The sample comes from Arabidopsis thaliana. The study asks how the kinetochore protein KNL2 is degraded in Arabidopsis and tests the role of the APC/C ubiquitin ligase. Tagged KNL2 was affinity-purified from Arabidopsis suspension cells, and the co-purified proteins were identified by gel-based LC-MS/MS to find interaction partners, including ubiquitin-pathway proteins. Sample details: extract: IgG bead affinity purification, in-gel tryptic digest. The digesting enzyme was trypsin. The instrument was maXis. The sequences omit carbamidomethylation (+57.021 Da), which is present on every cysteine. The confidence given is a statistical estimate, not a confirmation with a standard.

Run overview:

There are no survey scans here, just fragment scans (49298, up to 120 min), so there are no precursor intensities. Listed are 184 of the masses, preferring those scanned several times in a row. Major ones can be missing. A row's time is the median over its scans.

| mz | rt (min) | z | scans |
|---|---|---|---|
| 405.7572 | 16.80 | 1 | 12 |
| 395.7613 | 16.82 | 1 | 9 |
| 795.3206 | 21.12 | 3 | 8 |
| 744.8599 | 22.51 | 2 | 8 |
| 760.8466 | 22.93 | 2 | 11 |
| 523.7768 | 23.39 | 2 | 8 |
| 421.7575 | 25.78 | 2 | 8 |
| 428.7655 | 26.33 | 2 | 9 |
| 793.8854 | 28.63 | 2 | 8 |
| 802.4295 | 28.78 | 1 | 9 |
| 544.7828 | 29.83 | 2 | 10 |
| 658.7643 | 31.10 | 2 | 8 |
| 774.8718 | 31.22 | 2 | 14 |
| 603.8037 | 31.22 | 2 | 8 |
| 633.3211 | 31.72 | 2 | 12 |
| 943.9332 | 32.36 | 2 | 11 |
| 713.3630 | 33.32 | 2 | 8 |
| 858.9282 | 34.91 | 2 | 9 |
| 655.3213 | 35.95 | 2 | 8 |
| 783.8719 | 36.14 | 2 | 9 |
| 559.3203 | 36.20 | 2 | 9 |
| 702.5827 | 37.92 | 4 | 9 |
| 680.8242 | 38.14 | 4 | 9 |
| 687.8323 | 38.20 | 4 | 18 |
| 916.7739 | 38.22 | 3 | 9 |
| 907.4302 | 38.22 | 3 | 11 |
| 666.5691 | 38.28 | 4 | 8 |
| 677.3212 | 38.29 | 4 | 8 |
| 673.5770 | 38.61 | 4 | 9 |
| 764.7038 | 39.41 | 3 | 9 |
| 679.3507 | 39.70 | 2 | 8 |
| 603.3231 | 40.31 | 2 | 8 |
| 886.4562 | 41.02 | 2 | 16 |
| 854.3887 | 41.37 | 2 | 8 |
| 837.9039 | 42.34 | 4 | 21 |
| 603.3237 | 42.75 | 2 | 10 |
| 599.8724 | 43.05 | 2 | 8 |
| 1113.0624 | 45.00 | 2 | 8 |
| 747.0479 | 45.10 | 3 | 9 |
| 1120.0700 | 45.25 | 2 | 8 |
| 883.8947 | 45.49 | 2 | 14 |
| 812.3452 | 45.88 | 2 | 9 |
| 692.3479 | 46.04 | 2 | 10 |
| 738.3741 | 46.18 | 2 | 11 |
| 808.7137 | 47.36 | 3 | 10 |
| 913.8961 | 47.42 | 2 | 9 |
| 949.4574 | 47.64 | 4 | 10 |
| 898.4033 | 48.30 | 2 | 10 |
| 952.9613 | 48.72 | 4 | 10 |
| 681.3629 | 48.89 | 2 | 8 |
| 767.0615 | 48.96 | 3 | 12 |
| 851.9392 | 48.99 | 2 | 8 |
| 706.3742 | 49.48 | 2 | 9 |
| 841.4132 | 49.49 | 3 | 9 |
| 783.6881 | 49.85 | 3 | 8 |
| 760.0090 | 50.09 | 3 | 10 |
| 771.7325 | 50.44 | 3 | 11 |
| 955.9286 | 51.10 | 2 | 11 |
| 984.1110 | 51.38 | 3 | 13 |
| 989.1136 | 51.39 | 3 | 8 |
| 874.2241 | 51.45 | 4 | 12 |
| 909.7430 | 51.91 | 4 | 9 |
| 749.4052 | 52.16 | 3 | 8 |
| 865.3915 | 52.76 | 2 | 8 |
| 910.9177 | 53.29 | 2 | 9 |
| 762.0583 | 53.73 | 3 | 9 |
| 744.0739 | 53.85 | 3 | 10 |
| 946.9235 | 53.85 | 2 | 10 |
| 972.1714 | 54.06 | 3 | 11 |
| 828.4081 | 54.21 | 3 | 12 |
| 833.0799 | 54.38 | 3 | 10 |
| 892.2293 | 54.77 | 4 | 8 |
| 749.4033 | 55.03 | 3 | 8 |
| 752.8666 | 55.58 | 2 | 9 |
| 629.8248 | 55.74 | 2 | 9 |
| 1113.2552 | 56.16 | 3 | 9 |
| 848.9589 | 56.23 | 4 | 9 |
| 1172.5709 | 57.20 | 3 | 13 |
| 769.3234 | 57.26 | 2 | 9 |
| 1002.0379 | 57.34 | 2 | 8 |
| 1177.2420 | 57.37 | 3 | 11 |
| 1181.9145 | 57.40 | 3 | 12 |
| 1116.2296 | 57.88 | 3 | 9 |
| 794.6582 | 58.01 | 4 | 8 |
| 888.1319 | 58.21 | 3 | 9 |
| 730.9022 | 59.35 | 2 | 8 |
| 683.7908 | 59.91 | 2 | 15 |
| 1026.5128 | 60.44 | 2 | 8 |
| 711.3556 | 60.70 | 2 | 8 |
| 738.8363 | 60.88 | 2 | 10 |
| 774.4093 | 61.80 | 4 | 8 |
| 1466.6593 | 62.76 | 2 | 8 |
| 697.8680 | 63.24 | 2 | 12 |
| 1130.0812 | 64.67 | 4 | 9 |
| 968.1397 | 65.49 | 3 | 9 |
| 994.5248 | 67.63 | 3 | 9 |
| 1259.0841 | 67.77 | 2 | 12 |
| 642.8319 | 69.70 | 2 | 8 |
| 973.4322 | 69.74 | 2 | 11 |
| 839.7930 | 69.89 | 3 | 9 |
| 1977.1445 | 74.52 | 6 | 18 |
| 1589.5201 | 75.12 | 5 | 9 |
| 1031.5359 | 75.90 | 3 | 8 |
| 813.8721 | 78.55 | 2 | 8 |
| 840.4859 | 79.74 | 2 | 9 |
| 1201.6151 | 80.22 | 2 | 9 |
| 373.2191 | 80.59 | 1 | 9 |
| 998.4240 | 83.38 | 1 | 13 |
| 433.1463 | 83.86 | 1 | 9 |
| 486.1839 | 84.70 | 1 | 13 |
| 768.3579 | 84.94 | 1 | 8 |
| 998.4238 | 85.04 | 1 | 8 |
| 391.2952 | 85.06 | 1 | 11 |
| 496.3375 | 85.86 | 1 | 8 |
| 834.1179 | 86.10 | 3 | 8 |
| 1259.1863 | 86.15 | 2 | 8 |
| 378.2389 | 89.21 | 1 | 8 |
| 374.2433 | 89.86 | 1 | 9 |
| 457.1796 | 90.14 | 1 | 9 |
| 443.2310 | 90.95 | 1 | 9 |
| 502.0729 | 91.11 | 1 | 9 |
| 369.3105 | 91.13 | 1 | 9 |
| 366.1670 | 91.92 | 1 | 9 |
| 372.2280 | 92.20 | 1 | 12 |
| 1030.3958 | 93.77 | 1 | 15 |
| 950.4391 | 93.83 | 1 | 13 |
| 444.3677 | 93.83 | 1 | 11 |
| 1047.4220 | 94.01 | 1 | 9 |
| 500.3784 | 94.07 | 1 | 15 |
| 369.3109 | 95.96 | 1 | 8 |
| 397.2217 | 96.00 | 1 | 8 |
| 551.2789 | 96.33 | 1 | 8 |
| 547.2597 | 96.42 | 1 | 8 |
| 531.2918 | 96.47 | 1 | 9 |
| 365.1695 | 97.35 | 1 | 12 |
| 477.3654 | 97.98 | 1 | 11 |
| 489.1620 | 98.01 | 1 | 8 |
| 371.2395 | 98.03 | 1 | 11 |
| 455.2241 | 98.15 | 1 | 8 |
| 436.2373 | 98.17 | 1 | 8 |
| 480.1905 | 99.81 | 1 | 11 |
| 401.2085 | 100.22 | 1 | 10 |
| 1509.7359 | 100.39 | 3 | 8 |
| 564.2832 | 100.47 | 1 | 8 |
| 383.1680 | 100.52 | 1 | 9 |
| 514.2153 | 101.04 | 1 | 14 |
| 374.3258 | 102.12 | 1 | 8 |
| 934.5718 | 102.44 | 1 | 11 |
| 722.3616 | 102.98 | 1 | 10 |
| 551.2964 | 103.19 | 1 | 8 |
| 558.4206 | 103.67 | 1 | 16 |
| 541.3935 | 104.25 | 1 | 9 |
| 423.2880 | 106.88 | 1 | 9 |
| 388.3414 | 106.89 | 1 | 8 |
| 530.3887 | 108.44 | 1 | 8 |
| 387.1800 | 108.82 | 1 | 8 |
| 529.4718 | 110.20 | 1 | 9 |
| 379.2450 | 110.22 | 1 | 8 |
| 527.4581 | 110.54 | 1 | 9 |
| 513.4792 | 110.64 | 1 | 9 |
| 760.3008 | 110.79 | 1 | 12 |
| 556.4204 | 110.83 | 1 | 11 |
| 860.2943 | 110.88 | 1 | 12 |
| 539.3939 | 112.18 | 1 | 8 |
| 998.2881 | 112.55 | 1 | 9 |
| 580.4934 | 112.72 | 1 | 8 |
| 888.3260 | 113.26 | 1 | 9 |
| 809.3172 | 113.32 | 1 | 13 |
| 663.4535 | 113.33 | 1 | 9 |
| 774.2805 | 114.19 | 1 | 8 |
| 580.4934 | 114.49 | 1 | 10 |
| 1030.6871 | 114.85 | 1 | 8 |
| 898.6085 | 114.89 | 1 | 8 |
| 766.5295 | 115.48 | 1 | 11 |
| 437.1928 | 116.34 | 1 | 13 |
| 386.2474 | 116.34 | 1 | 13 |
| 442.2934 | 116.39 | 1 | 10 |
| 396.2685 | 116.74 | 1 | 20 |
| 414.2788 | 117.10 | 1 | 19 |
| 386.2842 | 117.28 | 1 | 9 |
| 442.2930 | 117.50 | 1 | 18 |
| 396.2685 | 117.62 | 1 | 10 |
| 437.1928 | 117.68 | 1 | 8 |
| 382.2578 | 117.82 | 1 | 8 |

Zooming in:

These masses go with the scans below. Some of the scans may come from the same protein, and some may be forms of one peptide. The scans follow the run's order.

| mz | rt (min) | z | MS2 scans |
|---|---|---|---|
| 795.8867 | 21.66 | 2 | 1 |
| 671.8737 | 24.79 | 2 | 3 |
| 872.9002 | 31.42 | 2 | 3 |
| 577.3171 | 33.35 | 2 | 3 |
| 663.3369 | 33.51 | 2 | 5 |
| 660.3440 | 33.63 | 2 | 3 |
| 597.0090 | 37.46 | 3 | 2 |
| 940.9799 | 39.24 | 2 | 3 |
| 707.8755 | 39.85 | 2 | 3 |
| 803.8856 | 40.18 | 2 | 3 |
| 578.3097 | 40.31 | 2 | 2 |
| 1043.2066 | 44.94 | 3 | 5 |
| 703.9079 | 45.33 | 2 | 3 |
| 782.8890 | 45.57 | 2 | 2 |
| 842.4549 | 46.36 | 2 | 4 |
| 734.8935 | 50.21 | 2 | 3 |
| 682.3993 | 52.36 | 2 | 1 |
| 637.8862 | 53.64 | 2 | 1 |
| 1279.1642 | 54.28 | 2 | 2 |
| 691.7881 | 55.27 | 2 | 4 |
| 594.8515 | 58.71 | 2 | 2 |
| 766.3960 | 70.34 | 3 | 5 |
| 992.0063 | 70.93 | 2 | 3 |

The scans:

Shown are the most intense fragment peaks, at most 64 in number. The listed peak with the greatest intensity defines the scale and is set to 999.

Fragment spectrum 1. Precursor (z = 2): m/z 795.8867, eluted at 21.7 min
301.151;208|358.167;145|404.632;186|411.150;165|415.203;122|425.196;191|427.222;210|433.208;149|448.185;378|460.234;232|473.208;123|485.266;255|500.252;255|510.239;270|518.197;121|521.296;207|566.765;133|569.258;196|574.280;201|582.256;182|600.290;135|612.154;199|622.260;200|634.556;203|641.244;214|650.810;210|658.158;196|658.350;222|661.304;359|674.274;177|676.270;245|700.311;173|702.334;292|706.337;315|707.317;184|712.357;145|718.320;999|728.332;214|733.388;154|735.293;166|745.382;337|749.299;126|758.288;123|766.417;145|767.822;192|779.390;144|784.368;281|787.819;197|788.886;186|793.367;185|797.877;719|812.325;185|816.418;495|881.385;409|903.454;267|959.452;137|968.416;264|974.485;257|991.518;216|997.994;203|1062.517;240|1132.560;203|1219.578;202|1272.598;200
Interpreted peaks: y6 (658.350) | y7 +S (745.382) | y8 +A (816.418) | y9 +S (903.454) | y10 +A (974.485) | y12 +AS (1132.560) | y13 +S (1219.578) | b3 +NSV (301.151) | y14-H2O (1272.598)
Likeliest peptide: NSVASASASASATPVDR - very strong, 99%
Source protein: Uncharacterized protein (AN1_LOCUS1855, A0A654EBN1)
Likely co-fragmented peptide: GGGGGGYGSGGSSYGSGGGSYGSGGGGGGGR [z=3] - y9 (661.304) | y10 (718.320) | y11 (881.385) | y12 (968.416)

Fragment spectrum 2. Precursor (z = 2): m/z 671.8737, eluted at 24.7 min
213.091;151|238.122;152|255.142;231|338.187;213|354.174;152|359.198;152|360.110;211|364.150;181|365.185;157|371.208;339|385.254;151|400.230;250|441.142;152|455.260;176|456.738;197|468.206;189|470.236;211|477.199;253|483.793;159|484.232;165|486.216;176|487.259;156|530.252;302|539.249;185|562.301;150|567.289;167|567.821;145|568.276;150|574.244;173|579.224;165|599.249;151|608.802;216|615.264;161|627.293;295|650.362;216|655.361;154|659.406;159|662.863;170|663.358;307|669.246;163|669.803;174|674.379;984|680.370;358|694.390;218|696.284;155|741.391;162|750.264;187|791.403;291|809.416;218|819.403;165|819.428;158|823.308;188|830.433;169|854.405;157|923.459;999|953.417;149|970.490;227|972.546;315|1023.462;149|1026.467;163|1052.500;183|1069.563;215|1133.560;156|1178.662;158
Interpreted peaks: y9 (972.546) | b3 +RVD (371.208) | b9 (970.490) | b10 +V (1069.563) | b3-NH3 (354.174) | b5-NH3 (567.289) | prec-H2O++ (662.863) | prec-NH3++ (663.358)
Likeliest peptide: RVDVNTEVGVVR - strong, 90%
Source protein: DNA-directed RNA polymerase II subunit 2 (NRPB2, P38420)

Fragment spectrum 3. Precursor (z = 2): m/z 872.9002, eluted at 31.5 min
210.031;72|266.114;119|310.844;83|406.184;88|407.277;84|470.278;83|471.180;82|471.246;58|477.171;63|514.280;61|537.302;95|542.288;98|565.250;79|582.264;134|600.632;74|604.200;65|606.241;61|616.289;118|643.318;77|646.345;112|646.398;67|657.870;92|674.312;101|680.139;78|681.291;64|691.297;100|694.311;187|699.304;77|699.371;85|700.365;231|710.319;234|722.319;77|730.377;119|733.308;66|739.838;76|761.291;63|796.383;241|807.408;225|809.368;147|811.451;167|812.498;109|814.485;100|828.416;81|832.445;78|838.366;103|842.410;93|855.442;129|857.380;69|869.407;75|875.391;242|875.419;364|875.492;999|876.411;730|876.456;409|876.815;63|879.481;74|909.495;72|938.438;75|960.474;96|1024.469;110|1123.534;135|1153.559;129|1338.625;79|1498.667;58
Interpreted peaks: y6 (710.319) | y9 +SNL (1024.469) | y10 +V (1123.534) | y12 +SQ (1338.625) | y13 +C (1498.667) | y9-CH4SO (960.474)
Likeliest peptide: VFCSQVSNLSTEM(ox)AR - strong, 90%
Source protein: Enhancer of mRNA-decapping protein 4 (VCS, Q9LTT8)

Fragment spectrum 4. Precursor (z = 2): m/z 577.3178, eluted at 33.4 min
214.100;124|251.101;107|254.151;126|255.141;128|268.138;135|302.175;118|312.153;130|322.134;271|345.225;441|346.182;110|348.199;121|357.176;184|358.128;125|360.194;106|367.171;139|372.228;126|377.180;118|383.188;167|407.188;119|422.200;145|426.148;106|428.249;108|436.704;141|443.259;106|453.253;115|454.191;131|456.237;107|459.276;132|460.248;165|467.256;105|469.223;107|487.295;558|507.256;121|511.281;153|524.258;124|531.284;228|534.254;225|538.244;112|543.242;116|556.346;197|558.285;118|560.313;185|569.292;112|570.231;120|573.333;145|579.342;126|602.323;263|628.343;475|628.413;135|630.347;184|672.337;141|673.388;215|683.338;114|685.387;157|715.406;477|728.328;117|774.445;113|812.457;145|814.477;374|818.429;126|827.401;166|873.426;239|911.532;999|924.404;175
Interpreted peaks: y4 (487.295) | y5 +D (602.323) | y6 +L (715.406) | y7 +V (814.477) | y8 +P (911.532) | b4-NH3 (422.200) | int LDQ (357.176)
Likeliest peptide: QNPVLDQIAR - very strong, 99%
Source protein: Ubiquitin carboxyl-terminal hydrolase 26 (UBP26, Q9SCJ9)

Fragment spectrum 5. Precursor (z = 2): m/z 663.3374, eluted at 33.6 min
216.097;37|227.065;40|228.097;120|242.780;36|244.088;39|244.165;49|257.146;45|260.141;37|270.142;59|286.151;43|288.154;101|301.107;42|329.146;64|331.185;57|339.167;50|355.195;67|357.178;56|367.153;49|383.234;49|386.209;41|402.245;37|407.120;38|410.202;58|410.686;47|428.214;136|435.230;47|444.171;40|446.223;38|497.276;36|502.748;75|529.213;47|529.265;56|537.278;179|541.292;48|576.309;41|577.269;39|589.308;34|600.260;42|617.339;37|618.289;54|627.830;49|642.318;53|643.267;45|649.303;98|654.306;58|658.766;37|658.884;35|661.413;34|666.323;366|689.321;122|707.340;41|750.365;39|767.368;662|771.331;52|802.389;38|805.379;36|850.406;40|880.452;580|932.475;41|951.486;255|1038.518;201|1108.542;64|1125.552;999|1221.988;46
Interpreted peaks: y4 (537.278) | y5 +E (666.323) | y6 +T (767.368) | y7 +I (880.452) | y8 +A (951.486) | y9 +S (1038.518) | y10 +S (1125.552) | b3 +TVS (288.154) | b5 +SA (446.223) | y2-NH3 (286.151) | b3-H2O (270.142) | b4-H2O (357.178) | b5-H2O (428.214) | b6-H2O (541.292)
Likeliest peptide: TVSSAITESFQR - very strong, 99%
Source protein: Enhancer of mRNA-decapping protein 4 (VCS, Q9LTT8) (or a close relative)

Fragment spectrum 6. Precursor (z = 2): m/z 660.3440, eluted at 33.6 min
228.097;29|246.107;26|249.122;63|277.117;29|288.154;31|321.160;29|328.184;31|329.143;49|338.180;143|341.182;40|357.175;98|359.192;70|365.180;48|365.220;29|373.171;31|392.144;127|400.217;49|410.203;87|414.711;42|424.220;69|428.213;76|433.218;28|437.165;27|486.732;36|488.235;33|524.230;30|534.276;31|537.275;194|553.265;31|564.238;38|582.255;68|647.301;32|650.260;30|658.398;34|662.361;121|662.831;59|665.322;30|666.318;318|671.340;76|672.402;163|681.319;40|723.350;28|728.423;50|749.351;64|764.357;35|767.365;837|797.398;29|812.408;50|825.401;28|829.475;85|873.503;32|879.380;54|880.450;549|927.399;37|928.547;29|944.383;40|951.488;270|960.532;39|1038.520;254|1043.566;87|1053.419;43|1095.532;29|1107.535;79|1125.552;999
Interpreted peaks: y7 (728.423) | y8 +T (829.475) | y9 +V (928.547) | y10 +D (1043.566) | b2 +FE (277.117) | b3 +D (392.144) | a2 (249.122)
Likeliest peptide: FEDVTGPNTVIK - strong, 90%
Source protein: Pre-mRNA-splicing factor ATP-dependent RNA helicase DEAH7 (CUV, F4K2E9)

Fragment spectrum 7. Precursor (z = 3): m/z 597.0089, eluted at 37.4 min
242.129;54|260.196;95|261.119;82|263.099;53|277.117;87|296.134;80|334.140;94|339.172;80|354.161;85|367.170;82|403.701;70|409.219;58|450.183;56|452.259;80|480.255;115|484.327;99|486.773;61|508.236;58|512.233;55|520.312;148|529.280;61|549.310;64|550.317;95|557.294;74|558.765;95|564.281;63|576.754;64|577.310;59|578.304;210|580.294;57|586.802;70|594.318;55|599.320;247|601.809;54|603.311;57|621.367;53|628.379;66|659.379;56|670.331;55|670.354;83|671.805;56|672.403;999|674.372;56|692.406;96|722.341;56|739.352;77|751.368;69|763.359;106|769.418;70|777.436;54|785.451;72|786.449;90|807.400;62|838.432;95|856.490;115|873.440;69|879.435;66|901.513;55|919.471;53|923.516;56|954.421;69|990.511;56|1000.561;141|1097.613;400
Interpreted peaks: y2 +IK (260.196) | y4 +PY (520.312) | y7++ +VFH (452.259) | y8 +P (1000.561) | y9 +P (1097.613) | y9++ (549.310) | b6 (621.367) | b7 +A (692.406)
Likeliest peptide: LVLASHAPPVFHPYIK - strong, 90%
Source protein: Cullin-associated NEDD8-dissociated protein 1 (CAND1, Q8L5Y6)

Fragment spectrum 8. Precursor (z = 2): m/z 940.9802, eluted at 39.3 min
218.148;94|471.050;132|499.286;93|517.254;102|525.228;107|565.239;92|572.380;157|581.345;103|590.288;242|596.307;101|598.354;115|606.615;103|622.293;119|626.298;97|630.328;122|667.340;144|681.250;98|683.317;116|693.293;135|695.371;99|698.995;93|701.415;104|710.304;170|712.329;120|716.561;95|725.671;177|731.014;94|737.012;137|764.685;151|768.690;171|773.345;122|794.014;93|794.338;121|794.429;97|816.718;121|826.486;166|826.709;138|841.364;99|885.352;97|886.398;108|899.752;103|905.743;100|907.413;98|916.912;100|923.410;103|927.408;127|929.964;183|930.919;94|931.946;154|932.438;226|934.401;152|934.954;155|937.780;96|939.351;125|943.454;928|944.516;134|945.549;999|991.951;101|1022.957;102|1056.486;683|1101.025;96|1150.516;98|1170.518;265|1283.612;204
Interpreted peaks: y10 (1056.486) | y11 +N (1170.518) | y12 +L (1283.612) | b5 (499.286) | b6 +V (598.354) | y13-NH3++ (683.317)
Likeliest peptide: VGQTLVLNPGPDVEEGEK - weak, 60%
Source protein: F15O4.11 (Q9LQH4), if the peptide is right

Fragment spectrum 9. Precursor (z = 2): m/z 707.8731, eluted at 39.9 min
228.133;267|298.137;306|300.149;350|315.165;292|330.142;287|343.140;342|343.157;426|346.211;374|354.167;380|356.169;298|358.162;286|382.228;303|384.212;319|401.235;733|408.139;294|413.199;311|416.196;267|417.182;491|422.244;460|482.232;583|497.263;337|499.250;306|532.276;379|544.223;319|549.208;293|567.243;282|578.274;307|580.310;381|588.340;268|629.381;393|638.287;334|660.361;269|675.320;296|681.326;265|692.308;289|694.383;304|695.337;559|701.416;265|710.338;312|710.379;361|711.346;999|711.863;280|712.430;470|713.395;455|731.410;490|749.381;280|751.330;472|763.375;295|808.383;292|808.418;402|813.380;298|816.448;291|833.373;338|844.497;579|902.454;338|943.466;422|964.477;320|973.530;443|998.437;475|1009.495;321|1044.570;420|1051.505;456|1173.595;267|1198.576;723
Interpreted peaks: y6 (588.340) | y7 +I (701.416) | y8 +D (816.448)
Likeliest peptide: ALDEVADISVPASK - weak, 60%
Source protein: tRNA ligase 1 (RNL, Q0WL81), if the peptide is right

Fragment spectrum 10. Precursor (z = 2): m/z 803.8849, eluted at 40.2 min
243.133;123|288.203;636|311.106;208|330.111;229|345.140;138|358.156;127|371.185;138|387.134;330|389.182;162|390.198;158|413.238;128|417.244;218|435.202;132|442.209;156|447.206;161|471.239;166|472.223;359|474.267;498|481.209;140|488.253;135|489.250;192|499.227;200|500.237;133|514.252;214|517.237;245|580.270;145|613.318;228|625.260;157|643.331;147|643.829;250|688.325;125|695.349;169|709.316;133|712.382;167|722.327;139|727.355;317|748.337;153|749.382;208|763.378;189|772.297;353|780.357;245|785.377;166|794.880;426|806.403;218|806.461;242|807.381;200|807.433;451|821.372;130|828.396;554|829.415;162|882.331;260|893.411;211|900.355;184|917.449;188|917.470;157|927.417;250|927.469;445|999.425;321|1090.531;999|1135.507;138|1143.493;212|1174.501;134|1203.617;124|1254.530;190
Interpreted peaks: y4 (613.318) | y5 +N (727.355) | y6 +T (828.396) | y7 +V (927.469) | y8 +Y (1090.531) | y9 +I (1203.617) | b5 (517.237) | b3-NH3 (330.111) | b4-NH3 (387.134) | b5-H2O (499.227) | a5 (489.250) | prec-H2O++ (794.880) | int M(ox)GIY (481.209)
Likeliest peptide: QAM(ox)GIYVTNYQFR - very strong, 99%
Source protein: DNA-directed RNA polymerase II subunit 2 (NRPB2, P38420)

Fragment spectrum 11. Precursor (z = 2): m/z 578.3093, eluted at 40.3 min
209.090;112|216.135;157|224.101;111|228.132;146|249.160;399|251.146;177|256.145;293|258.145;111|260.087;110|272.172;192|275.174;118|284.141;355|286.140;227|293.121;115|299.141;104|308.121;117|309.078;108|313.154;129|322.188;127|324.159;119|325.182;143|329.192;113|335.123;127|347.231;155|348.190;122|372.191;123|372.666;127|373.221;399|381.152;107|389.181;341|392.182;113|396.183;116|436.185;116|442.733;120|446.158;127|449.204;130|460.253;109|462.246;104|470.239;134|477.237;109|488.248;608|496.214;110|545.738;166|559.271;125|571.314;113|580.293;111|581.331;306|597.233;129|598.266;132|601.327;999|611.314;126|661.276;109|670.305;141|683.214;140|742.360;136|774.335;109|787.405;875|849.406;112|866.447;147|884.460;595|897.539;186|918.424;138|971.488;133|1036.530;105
Interpreted peaks: y2 +PR (272.172) | y3 +T (373.221) | y4 +D (488.248) | y5 +L (601.327) | y6 +W (787.405) | y7++ +P (442.733) | y8 +S (971.488) | b8 (884.460) | y4-H2O (470.239) | y8-H2O++ (477.237) | b8-H2O (866.447)
Likeliest peptide: LASPWLDTPR - very strong, 99%
Source protein: Pre-mRNA-splicing factor ATP-dependent RNA helicase DEAH7 (CUV, F4K2E9)

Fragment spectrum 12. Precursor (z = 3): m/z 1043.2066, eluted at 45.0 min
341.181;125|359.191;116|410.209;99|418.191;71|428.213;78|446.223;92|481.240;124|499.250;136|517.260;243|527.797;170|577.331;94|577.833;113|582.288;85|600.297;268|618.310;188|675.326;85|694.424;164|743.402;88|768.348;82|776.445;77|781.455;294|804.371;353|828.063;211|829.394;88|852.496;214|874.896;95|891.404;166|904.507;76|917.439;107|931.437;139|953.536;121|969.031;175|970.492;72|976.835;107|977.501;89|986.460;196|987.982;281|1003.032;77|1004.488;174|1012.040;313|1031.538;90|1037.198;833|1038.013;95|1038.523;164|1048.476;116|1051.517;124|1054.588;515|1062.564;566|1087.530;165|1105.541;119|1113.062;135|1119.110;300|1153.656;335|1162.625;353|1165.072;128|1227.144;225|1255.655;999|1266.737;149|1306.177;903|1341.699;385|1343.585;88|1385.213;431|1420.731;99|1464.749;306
Interpreted peaks: y6 (694.424) | y7 +S (781.455) | y8 +A (852.496) | y9 +T (953.536) | y10 +T (1054.588) | y10++ (527.797) | y11 +V (1153.656) | y11++ (577.331) | y12 +L (1266.737) | y19++ (1012.040) | y20++ +T (1062.564) | y21++ +L (1119.110) | y22++ +S (1162.625) | y23++ +E (1227.144) | y24++ +G (1255.655) | y25++ +T (1306.177) | y26++ +A (1341.699) | y27++ +S (1385.213) | y28++ +A (1420.731) | b4 (359.191) | b5 +S (446.223) | b6 +A (517.260) | b7 +T (618.310) | b8 +G (675.326) | b9 +E (804.371) | b10 +S (891.404) | b11 +L (1004.488) | b12 +T (1105.541) | y19-H2O++ (1003.032) | b4-H2O (341.181) | b5-H2O (428.213) | b6-H2O (499.250) | b7-H2O (600.297) | b12-H2O (1087.530) | prec-H2O+++ (1037.198) | y11++ iso1 (577.833)
Likeliest peptide: VTSASATGESLTSEQQNGLLVTTASPHSLLK - very strong, 99%
Source protein: Kinetochore-associated protein KNL-2 homolog (KNL2, F4KCE9)

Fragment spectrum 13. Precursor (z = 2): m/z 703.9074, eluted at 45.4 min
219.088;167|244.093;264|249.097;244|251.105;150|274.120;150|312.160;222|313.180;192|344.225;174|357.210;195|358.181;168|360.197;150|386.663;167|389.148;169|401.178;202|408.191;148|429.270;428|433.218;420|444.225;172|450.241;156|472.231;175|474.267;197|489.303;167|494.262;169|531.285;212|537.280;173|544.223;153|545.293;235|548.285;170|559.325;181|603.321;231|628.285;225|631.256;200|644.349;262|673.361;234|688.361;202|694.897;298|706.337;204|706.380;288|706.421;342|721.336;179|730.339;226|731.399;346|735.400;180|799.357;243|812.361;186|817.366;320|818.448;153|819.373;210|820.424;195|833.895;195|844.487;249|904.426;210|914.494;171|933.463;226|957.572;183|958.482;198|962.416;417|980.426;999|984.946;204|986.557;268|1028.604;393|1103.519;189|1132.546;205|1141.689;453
Interpreted peaks: y4 (474.267) | y5 +G (531.285) | y7 +SL (731.399) | y8 +L (844.487) | y9 +L (957.572) | y10 +A (1028.604) | y11 +L (1141.689) | b4 (450.241) | b2-NH3 (249.097) | b4-NH3 (433.218) | prec-H2O++ (694.897)
Likeliest peptide: QHLALLSLGEIGR - very strong, 99%
Source protein: Cullin-associated NEDD8-dissociated protein 1 (CAND1, Q8L5Y6)

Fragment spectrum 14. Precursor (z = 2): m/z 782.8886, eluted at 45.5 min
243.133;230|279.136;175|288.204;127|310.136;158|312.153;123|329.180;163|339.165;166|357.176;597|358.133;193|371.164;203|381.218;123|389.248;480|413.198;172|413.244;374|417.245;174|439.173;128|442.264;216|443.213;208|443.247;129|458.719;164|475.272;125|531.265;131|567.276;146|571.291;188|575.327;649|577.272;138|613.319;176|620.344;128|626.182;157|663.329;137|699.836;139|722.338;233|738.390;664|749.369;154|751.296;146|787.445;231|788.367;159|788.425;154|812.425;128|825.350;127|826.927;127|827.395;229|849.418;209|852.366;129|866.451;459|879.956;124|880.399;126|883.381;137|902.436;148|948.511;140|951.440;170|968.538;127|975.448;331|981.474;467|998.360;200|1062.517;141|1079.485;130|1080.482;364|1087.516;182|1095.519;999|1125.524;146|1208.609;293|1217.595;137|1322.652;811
Interpreted peaks: y2 +LR (288.204) | y3 +T (389.248) | y4 +W (575.327) | y5 +Y (738.390) | y6 +Q (866.451) | y7 +D (981.474) | y8 +N (1095.519) | y9 +I (1208.609) | y10 +N (1322.652) | b2 +IE (243.133) | b3 +N (357.176) | b7 (827.395) | y6-NH3 (849.418) | b3-H2O (339.165) | b5-NH3 (567.276) | a3 (329.180) | int NDQ (358.133)
Likeliest peptide: IENINDQYWTLR - very strong, 99%
Source protein: Ubiquitin C-terminal hydrolase 12 (UBP12, Q9FPT1) (or a close relative)

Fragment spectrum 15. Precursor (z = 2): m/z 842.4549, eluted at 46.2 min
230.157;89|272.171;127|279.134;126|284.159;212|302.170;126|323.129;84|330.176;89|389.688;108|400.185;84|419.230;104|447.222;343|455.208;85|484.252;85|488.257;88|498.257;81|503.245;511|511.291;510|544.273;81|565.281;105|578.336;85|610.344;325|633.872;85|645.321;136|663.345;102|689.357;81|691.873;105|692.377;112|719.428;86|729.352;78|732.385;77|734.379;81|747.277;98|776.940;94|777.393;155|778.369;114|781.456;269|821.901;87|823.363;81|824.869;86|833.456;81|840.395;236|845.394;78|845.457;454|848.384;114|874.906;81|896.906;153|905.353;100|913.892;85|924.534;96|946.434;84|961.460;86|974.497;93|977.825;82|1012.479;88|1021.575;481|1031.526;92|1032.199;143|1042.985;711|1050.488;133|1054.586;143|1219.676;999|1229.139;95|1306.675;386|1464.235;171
Interpreted peaks: y2 +PR (272.171) | y9 (1021.575) | y9++ (511.291) | y11 +PT (1219.676) | y11++ (610.344) | y12++ +Y (691.873) | b3 +TLS (302.170) | b3-H2O (284.159) | b4-H2O (447.222) | b5-H2O (544.273) | b6-H2O (645.321) | prec-H2O++ (833.456) | y12++ iso1 (692.377)
Likeliest peptide: TLSYPTPPLNLQSPR - strong, 90%
Source protein: Enhancer of mRNA-decapping protein 4 (VCS, Q9LTT8)

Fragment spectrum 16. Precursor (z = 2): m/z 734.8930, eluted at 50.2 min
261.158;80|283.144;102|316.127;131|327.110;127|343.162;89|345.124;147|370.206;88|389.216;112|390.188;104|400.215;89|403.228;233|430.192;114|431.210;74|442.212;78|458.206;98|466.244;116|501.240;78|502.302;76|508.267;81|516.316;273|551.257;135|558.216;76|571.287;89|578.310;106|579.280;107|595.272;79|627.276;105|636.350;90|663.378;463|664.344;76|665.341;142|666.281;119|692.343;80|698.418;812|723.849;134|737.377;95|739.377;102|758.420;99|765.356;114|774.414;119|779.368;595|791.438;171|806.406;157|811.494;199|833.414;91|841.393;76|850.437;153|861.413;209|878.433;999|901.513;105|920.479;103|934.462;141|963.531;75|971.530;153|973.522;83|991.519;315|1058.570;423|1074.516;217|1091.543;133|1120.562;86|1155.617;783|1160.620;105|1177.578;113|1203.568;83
Interpreted peaks: y3 +VDR (389.216) | y4 +L (502.302) | y6 +PV (698.418) | y7 +L (811.494) | y8 +C (971.530) | y9 +S (1058.570) | y10 +P (1155.617) | y10++ (578.310) | int PSC-H2O (327.110) | int PSC (345.124) | int LPSC (458.206)
Likeliest peptide: AELPSCLPVLVDR - very strong, 99%
Source protein: Cullin-associated NEDD8-dissociated protein 1 (CAND1, Q8L5Y6)

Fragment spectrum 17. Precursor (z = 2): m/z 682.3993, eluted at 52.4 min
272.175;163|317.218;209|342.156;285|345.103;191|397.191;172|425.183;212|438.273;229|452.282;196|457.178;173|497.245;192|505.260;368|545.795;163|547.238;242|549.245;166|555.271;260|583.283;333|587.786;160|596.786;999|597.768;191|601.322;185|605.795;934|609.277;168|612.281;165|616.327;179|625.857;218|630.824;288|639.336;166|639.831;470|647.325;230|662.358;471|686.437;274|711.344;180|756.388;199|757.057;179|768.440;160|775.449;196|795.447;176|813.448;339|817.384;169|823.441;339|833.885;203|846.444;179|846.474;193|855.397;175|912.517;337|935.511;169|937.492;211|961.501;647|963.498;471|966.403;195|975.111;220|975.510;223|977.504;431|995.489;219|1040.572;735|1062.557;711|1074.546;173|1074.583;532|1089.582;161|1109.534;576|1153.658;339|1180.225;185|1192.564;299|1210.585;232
Interpreted peaks: y3 +VAK (317.218) | y7 (813.448) | y8 +V (912.517) | y10 +GA (1040.572) | y11 +L (1153.658) | y12++ +P (625.857) | b5 (452.282)
Likeliest peptide: IPLGAVGYYIVAK - strong, 90%
Source protein: 187-kDa microtubule-associated protein AIR9 (AIR9, F4IIU4)

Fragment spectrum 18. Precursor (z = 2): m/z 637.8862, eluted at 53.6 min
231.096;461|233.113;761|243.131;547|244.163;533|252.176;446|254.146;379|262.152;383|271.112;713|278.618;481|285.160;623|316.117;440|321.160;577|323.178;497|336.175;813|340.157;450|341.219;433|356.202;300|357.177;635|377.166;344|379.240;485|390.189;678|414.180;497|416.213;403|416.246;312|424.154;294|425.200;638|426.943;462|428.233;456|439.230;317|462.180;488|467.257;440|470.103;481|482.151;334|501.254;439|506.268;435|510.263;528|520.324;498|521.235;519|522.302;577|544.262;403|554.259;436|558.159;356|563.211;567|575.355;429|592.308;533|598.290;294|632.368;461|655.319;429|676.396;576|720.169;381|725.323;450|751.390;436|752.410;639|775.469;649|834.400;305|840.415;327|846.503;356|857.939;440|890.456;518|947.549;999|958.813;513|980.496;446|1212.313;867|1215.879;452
Interpreted peaks: y5 (575.355) | y6 +T (676.396) | y7 +V (775.469) | y8 +A (846.503) | y9 +T (947.549) | y10-NH3++ (522.302)
Likeliest peptide: TLLTAVTSISLR - strong, 90%
Source protein: Brefeldin A-inhibited guanine nucleotide-exchange protein 3 (BIG3, Q9LPC5)

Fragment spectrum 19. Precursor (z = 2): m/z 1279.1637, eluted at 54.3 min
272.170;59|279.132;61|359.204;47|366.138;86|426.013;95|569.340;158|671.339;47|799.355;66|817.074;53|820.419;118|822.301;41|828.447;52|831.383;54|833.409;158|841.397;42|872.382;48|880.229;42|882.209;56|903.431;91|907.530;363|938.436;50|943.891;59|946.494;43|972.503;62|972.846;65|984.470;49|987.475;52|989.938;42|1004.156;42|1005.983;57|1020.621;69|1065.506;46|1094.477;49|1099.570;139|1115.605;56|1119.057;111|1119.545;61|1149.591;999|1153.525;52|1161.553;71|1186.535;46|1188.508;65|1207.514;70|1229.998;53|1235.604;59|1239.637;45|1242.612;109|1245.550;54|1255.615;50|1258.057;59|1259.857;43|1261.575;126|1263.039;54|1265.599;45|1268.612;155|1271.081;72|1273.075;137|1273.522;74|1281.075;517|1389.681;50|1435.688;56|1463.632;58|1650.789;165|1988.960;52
Interpreted peaks: y2 +PR (272.170) | y3 +S (359.204) | y5 +PL (569.340) | y8 +PQL (907.530) | y9 +L (1020.621) | b7 (671.339) | b11 (987.475) | b18 (1650.789) | b21 +PQL (1988.960) | b9-H2O (841.397)
Likeliest peptide: TSGLPSQTSGAGSAYATLPQLPLSPR - strong, 90%
Source protein: Enhancer of mRNA-decapping protein 4 (VCS, Q9LTT8)

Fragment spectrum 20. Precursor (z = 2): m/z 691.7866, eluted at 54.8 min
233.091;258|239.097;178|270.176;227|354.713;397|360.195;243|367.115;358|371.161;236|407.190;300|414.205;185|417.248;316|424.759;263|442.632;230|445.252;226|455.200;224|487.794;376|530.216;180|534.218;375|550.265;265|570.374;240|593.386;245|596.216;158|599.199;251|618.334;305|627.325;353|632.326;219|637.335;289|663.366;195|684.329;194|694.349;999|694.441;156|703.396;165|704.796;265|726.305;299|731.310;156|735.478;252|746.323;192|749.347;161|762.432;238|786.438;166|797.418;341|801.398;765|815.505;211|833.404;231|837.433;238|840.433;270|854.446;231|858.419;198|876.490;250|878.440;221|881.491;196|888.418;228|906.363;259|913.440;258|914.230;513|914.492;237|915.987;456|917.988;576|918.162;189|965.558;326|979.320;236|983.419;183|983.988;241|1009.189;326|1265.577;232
Interpreted peaks: no assignments
Likeliest peptide: no peptide assigned

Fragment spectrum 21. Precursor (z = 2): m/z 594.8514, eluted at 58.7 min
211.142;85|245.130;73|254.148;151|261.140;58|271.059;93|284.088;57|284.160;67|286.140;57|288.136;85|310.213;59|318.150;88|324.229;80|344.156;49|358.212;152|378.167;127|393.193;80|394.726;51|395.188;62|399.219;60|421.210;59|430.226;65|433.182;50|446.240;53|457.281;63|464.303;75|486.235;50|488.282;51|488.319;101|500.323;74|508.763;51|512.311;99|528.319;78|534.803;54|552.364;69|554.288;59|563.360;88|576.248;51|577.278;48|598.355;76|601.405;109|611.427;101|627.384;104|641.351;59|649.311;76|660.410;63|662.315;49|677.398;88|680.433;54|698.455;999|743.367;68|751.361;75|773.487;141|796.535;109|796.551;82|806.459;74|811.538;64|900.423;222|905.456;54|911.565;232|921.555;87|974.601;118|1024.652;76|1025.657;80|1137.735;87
Interpreted peaks: y4 (488.319) | y5 +L (601.405) | y6 +P (698.455) | y7 +L (811.538) | y8 +Y (974.601) | b3 +VDY (378.167) | y3-NH3 (358.212) | int LPL (324.229)
Likeliest peptide: VDYLPLLLSR - very strong, 99%
Source protein: Replication factor C subunit 1 (RFC1, Q9C587)

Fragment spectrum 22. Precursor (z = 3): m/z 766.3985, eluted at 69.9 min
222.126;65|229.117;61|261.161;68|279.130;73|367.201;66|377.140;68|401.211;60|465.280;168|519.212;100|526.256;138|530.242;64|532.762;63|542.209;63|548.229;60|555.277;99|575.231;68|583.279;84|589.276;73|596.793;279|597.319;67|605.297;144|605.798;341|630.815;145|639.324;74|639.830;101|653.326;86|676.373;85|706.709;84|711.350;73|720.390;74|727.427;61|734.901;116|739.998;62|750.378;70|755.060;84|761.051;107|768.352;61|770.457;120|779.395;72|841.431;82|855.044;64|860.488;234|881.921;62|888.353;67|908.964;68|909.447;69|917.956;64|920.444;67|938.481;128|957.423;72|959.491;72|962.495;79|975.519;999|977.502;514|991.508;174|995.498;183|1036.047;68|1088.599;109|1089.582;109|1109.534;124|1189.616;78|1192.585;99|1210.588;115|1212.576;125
Interpreted peaks: no assignments
Likeliest peptide: unassigned

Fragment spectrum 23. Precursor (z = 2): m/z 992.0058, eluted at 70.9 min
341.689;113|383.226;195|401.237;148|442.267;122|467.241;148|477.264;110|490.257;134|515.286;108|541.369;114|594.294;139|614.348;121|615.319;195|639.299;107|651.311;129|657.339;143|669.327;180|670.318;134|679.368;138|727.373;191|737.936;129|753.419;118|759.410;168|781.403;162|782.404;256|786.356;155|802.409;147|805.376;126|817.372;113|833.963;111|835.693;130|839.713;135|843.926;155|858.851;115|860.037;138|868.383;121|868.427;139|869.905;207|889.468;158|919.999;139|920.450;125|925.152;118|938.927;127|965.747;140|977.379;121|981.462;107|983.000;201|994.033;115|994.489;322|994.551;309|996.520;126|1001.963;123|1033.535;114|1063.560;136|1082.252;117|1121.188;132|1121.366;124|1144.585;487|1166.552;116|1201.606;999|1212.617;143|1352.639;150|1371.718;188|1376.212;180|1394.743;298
Interpreted peaks: y5 (615.319) | y10 (1144.585) | y11 +G (1201.606) | y13 +GI (1371.718) | b6 (669.327) | b7 +I (782.404) | b5-H2O (594.294) | b6-H2O (651.311) | prec-H2O++ (983.000)
Likeliest peptide: LYSFTGIGTLESVFASYK - strong, 90%
Source protein: Vacuolar sorting protein 18 (VPS18, F4IDS7)

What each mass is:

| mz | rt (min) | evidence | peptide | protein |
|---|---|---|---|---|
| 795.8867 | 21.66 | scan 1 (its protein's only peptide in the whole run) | NSVASASASASATPVDR | Uncharacterized protein (A0A654EBN1) (rests on one peptide) |
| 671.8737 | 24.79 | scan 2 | RVDVNTEVGVVR | NRPB2 |
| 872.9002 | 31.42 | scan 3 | VFCSQVSNLSTEM(ox)AR | VCS |
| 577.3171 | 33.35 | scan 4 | QNPVLDQIAR | UBP26 |
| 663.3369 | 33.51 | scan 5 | TVSSAITESFQR | VCS (or a close relative) |
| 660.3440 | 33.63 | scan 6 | FEDVTGPNTVIK | CUV |
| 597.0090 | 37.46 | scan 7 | LVLASHAPPVFHPYIK | CAND1 |
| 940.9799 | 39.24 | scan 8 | VGQTLVLNPGPDVEEGEK (uncertain) | F15O4.11 (Q9LQH4), if the peptide is right |
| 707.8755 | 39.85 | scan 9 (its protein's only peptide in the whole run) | ALDEVADISVPASK (uncertain) | RNL, if the peptide is right (rests on one peptide) |
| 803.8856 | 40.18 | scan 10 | QAM(ox)GIYVTNYQFR | NRPB2 |
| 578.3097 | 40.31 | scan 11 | LASPWLDTPR | CUV |
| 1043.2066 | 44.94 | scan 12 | VTSASATGESLTSEQQNGLLVTTASPHSLLK | KNL2 |
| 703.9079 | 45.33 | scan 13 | QHLALLSLGEIGR | CAND1 |
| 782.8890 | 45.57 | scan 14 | IENINDQYWTLR | UBP12 (or a close relative) |
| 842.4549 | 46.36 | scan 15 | TLSYPTPPLNLQSPR | VCS |
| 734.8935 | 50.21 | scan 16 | AELPSCLPVLVDR | CAND1 |
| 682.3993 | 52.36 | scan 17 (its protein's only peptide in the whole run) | IPLGAVGYYIVAK | AIR9 (rests on one peptide) |
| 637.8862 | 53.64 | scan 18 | TLLTAVTSISLR | BIG3 |
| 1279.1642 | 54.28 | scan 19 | TSGLPSQTSGAGSAYATLPQLPLSPR | VCS |
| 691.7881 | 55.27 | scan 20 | unknown | - |
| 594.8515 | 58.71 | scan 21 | VDYLPLLLSR | RFC1 |
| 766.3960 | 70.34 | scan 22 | unknown | - |
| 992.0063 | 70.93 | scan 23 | LYSFTGIGTLESVFASYK | VPS18 |

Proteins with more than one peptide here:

- Scans 2 and 10: 2 peptides of DNA-directed RNA polymerase II subunit 2 (NRPB2, P38420). These scans cover residues 597-608 and 739-751 of its 1188 residues.
- Scans 3, 5, 15 and 19: 4 peptides of Enhancer of mRNA-decapping protein 4 (VCS, Q9LTT8). These scans cover residues 86-100, 637-662, 821-835 and 1041-1052 of its 1344 residues. 1 of the peptides could also come from a close relative.
- Scans 6 and 11: 2 peptides of Pre-mRNA-splicing factor ATP-dependent RNA helicase DEAH7 (CUV, F4K2E9). These scans cover residues 244-253 and 641-652 of its 1255 residues.
- Scans 7, 13 and 16: 3 peptides of Cullin-associated NEDD8-dissociated protein 1 (CAND1, Q8L5Y6). These scans cover residues 496-511, 599-611 and 832-844 of its 1219 residues.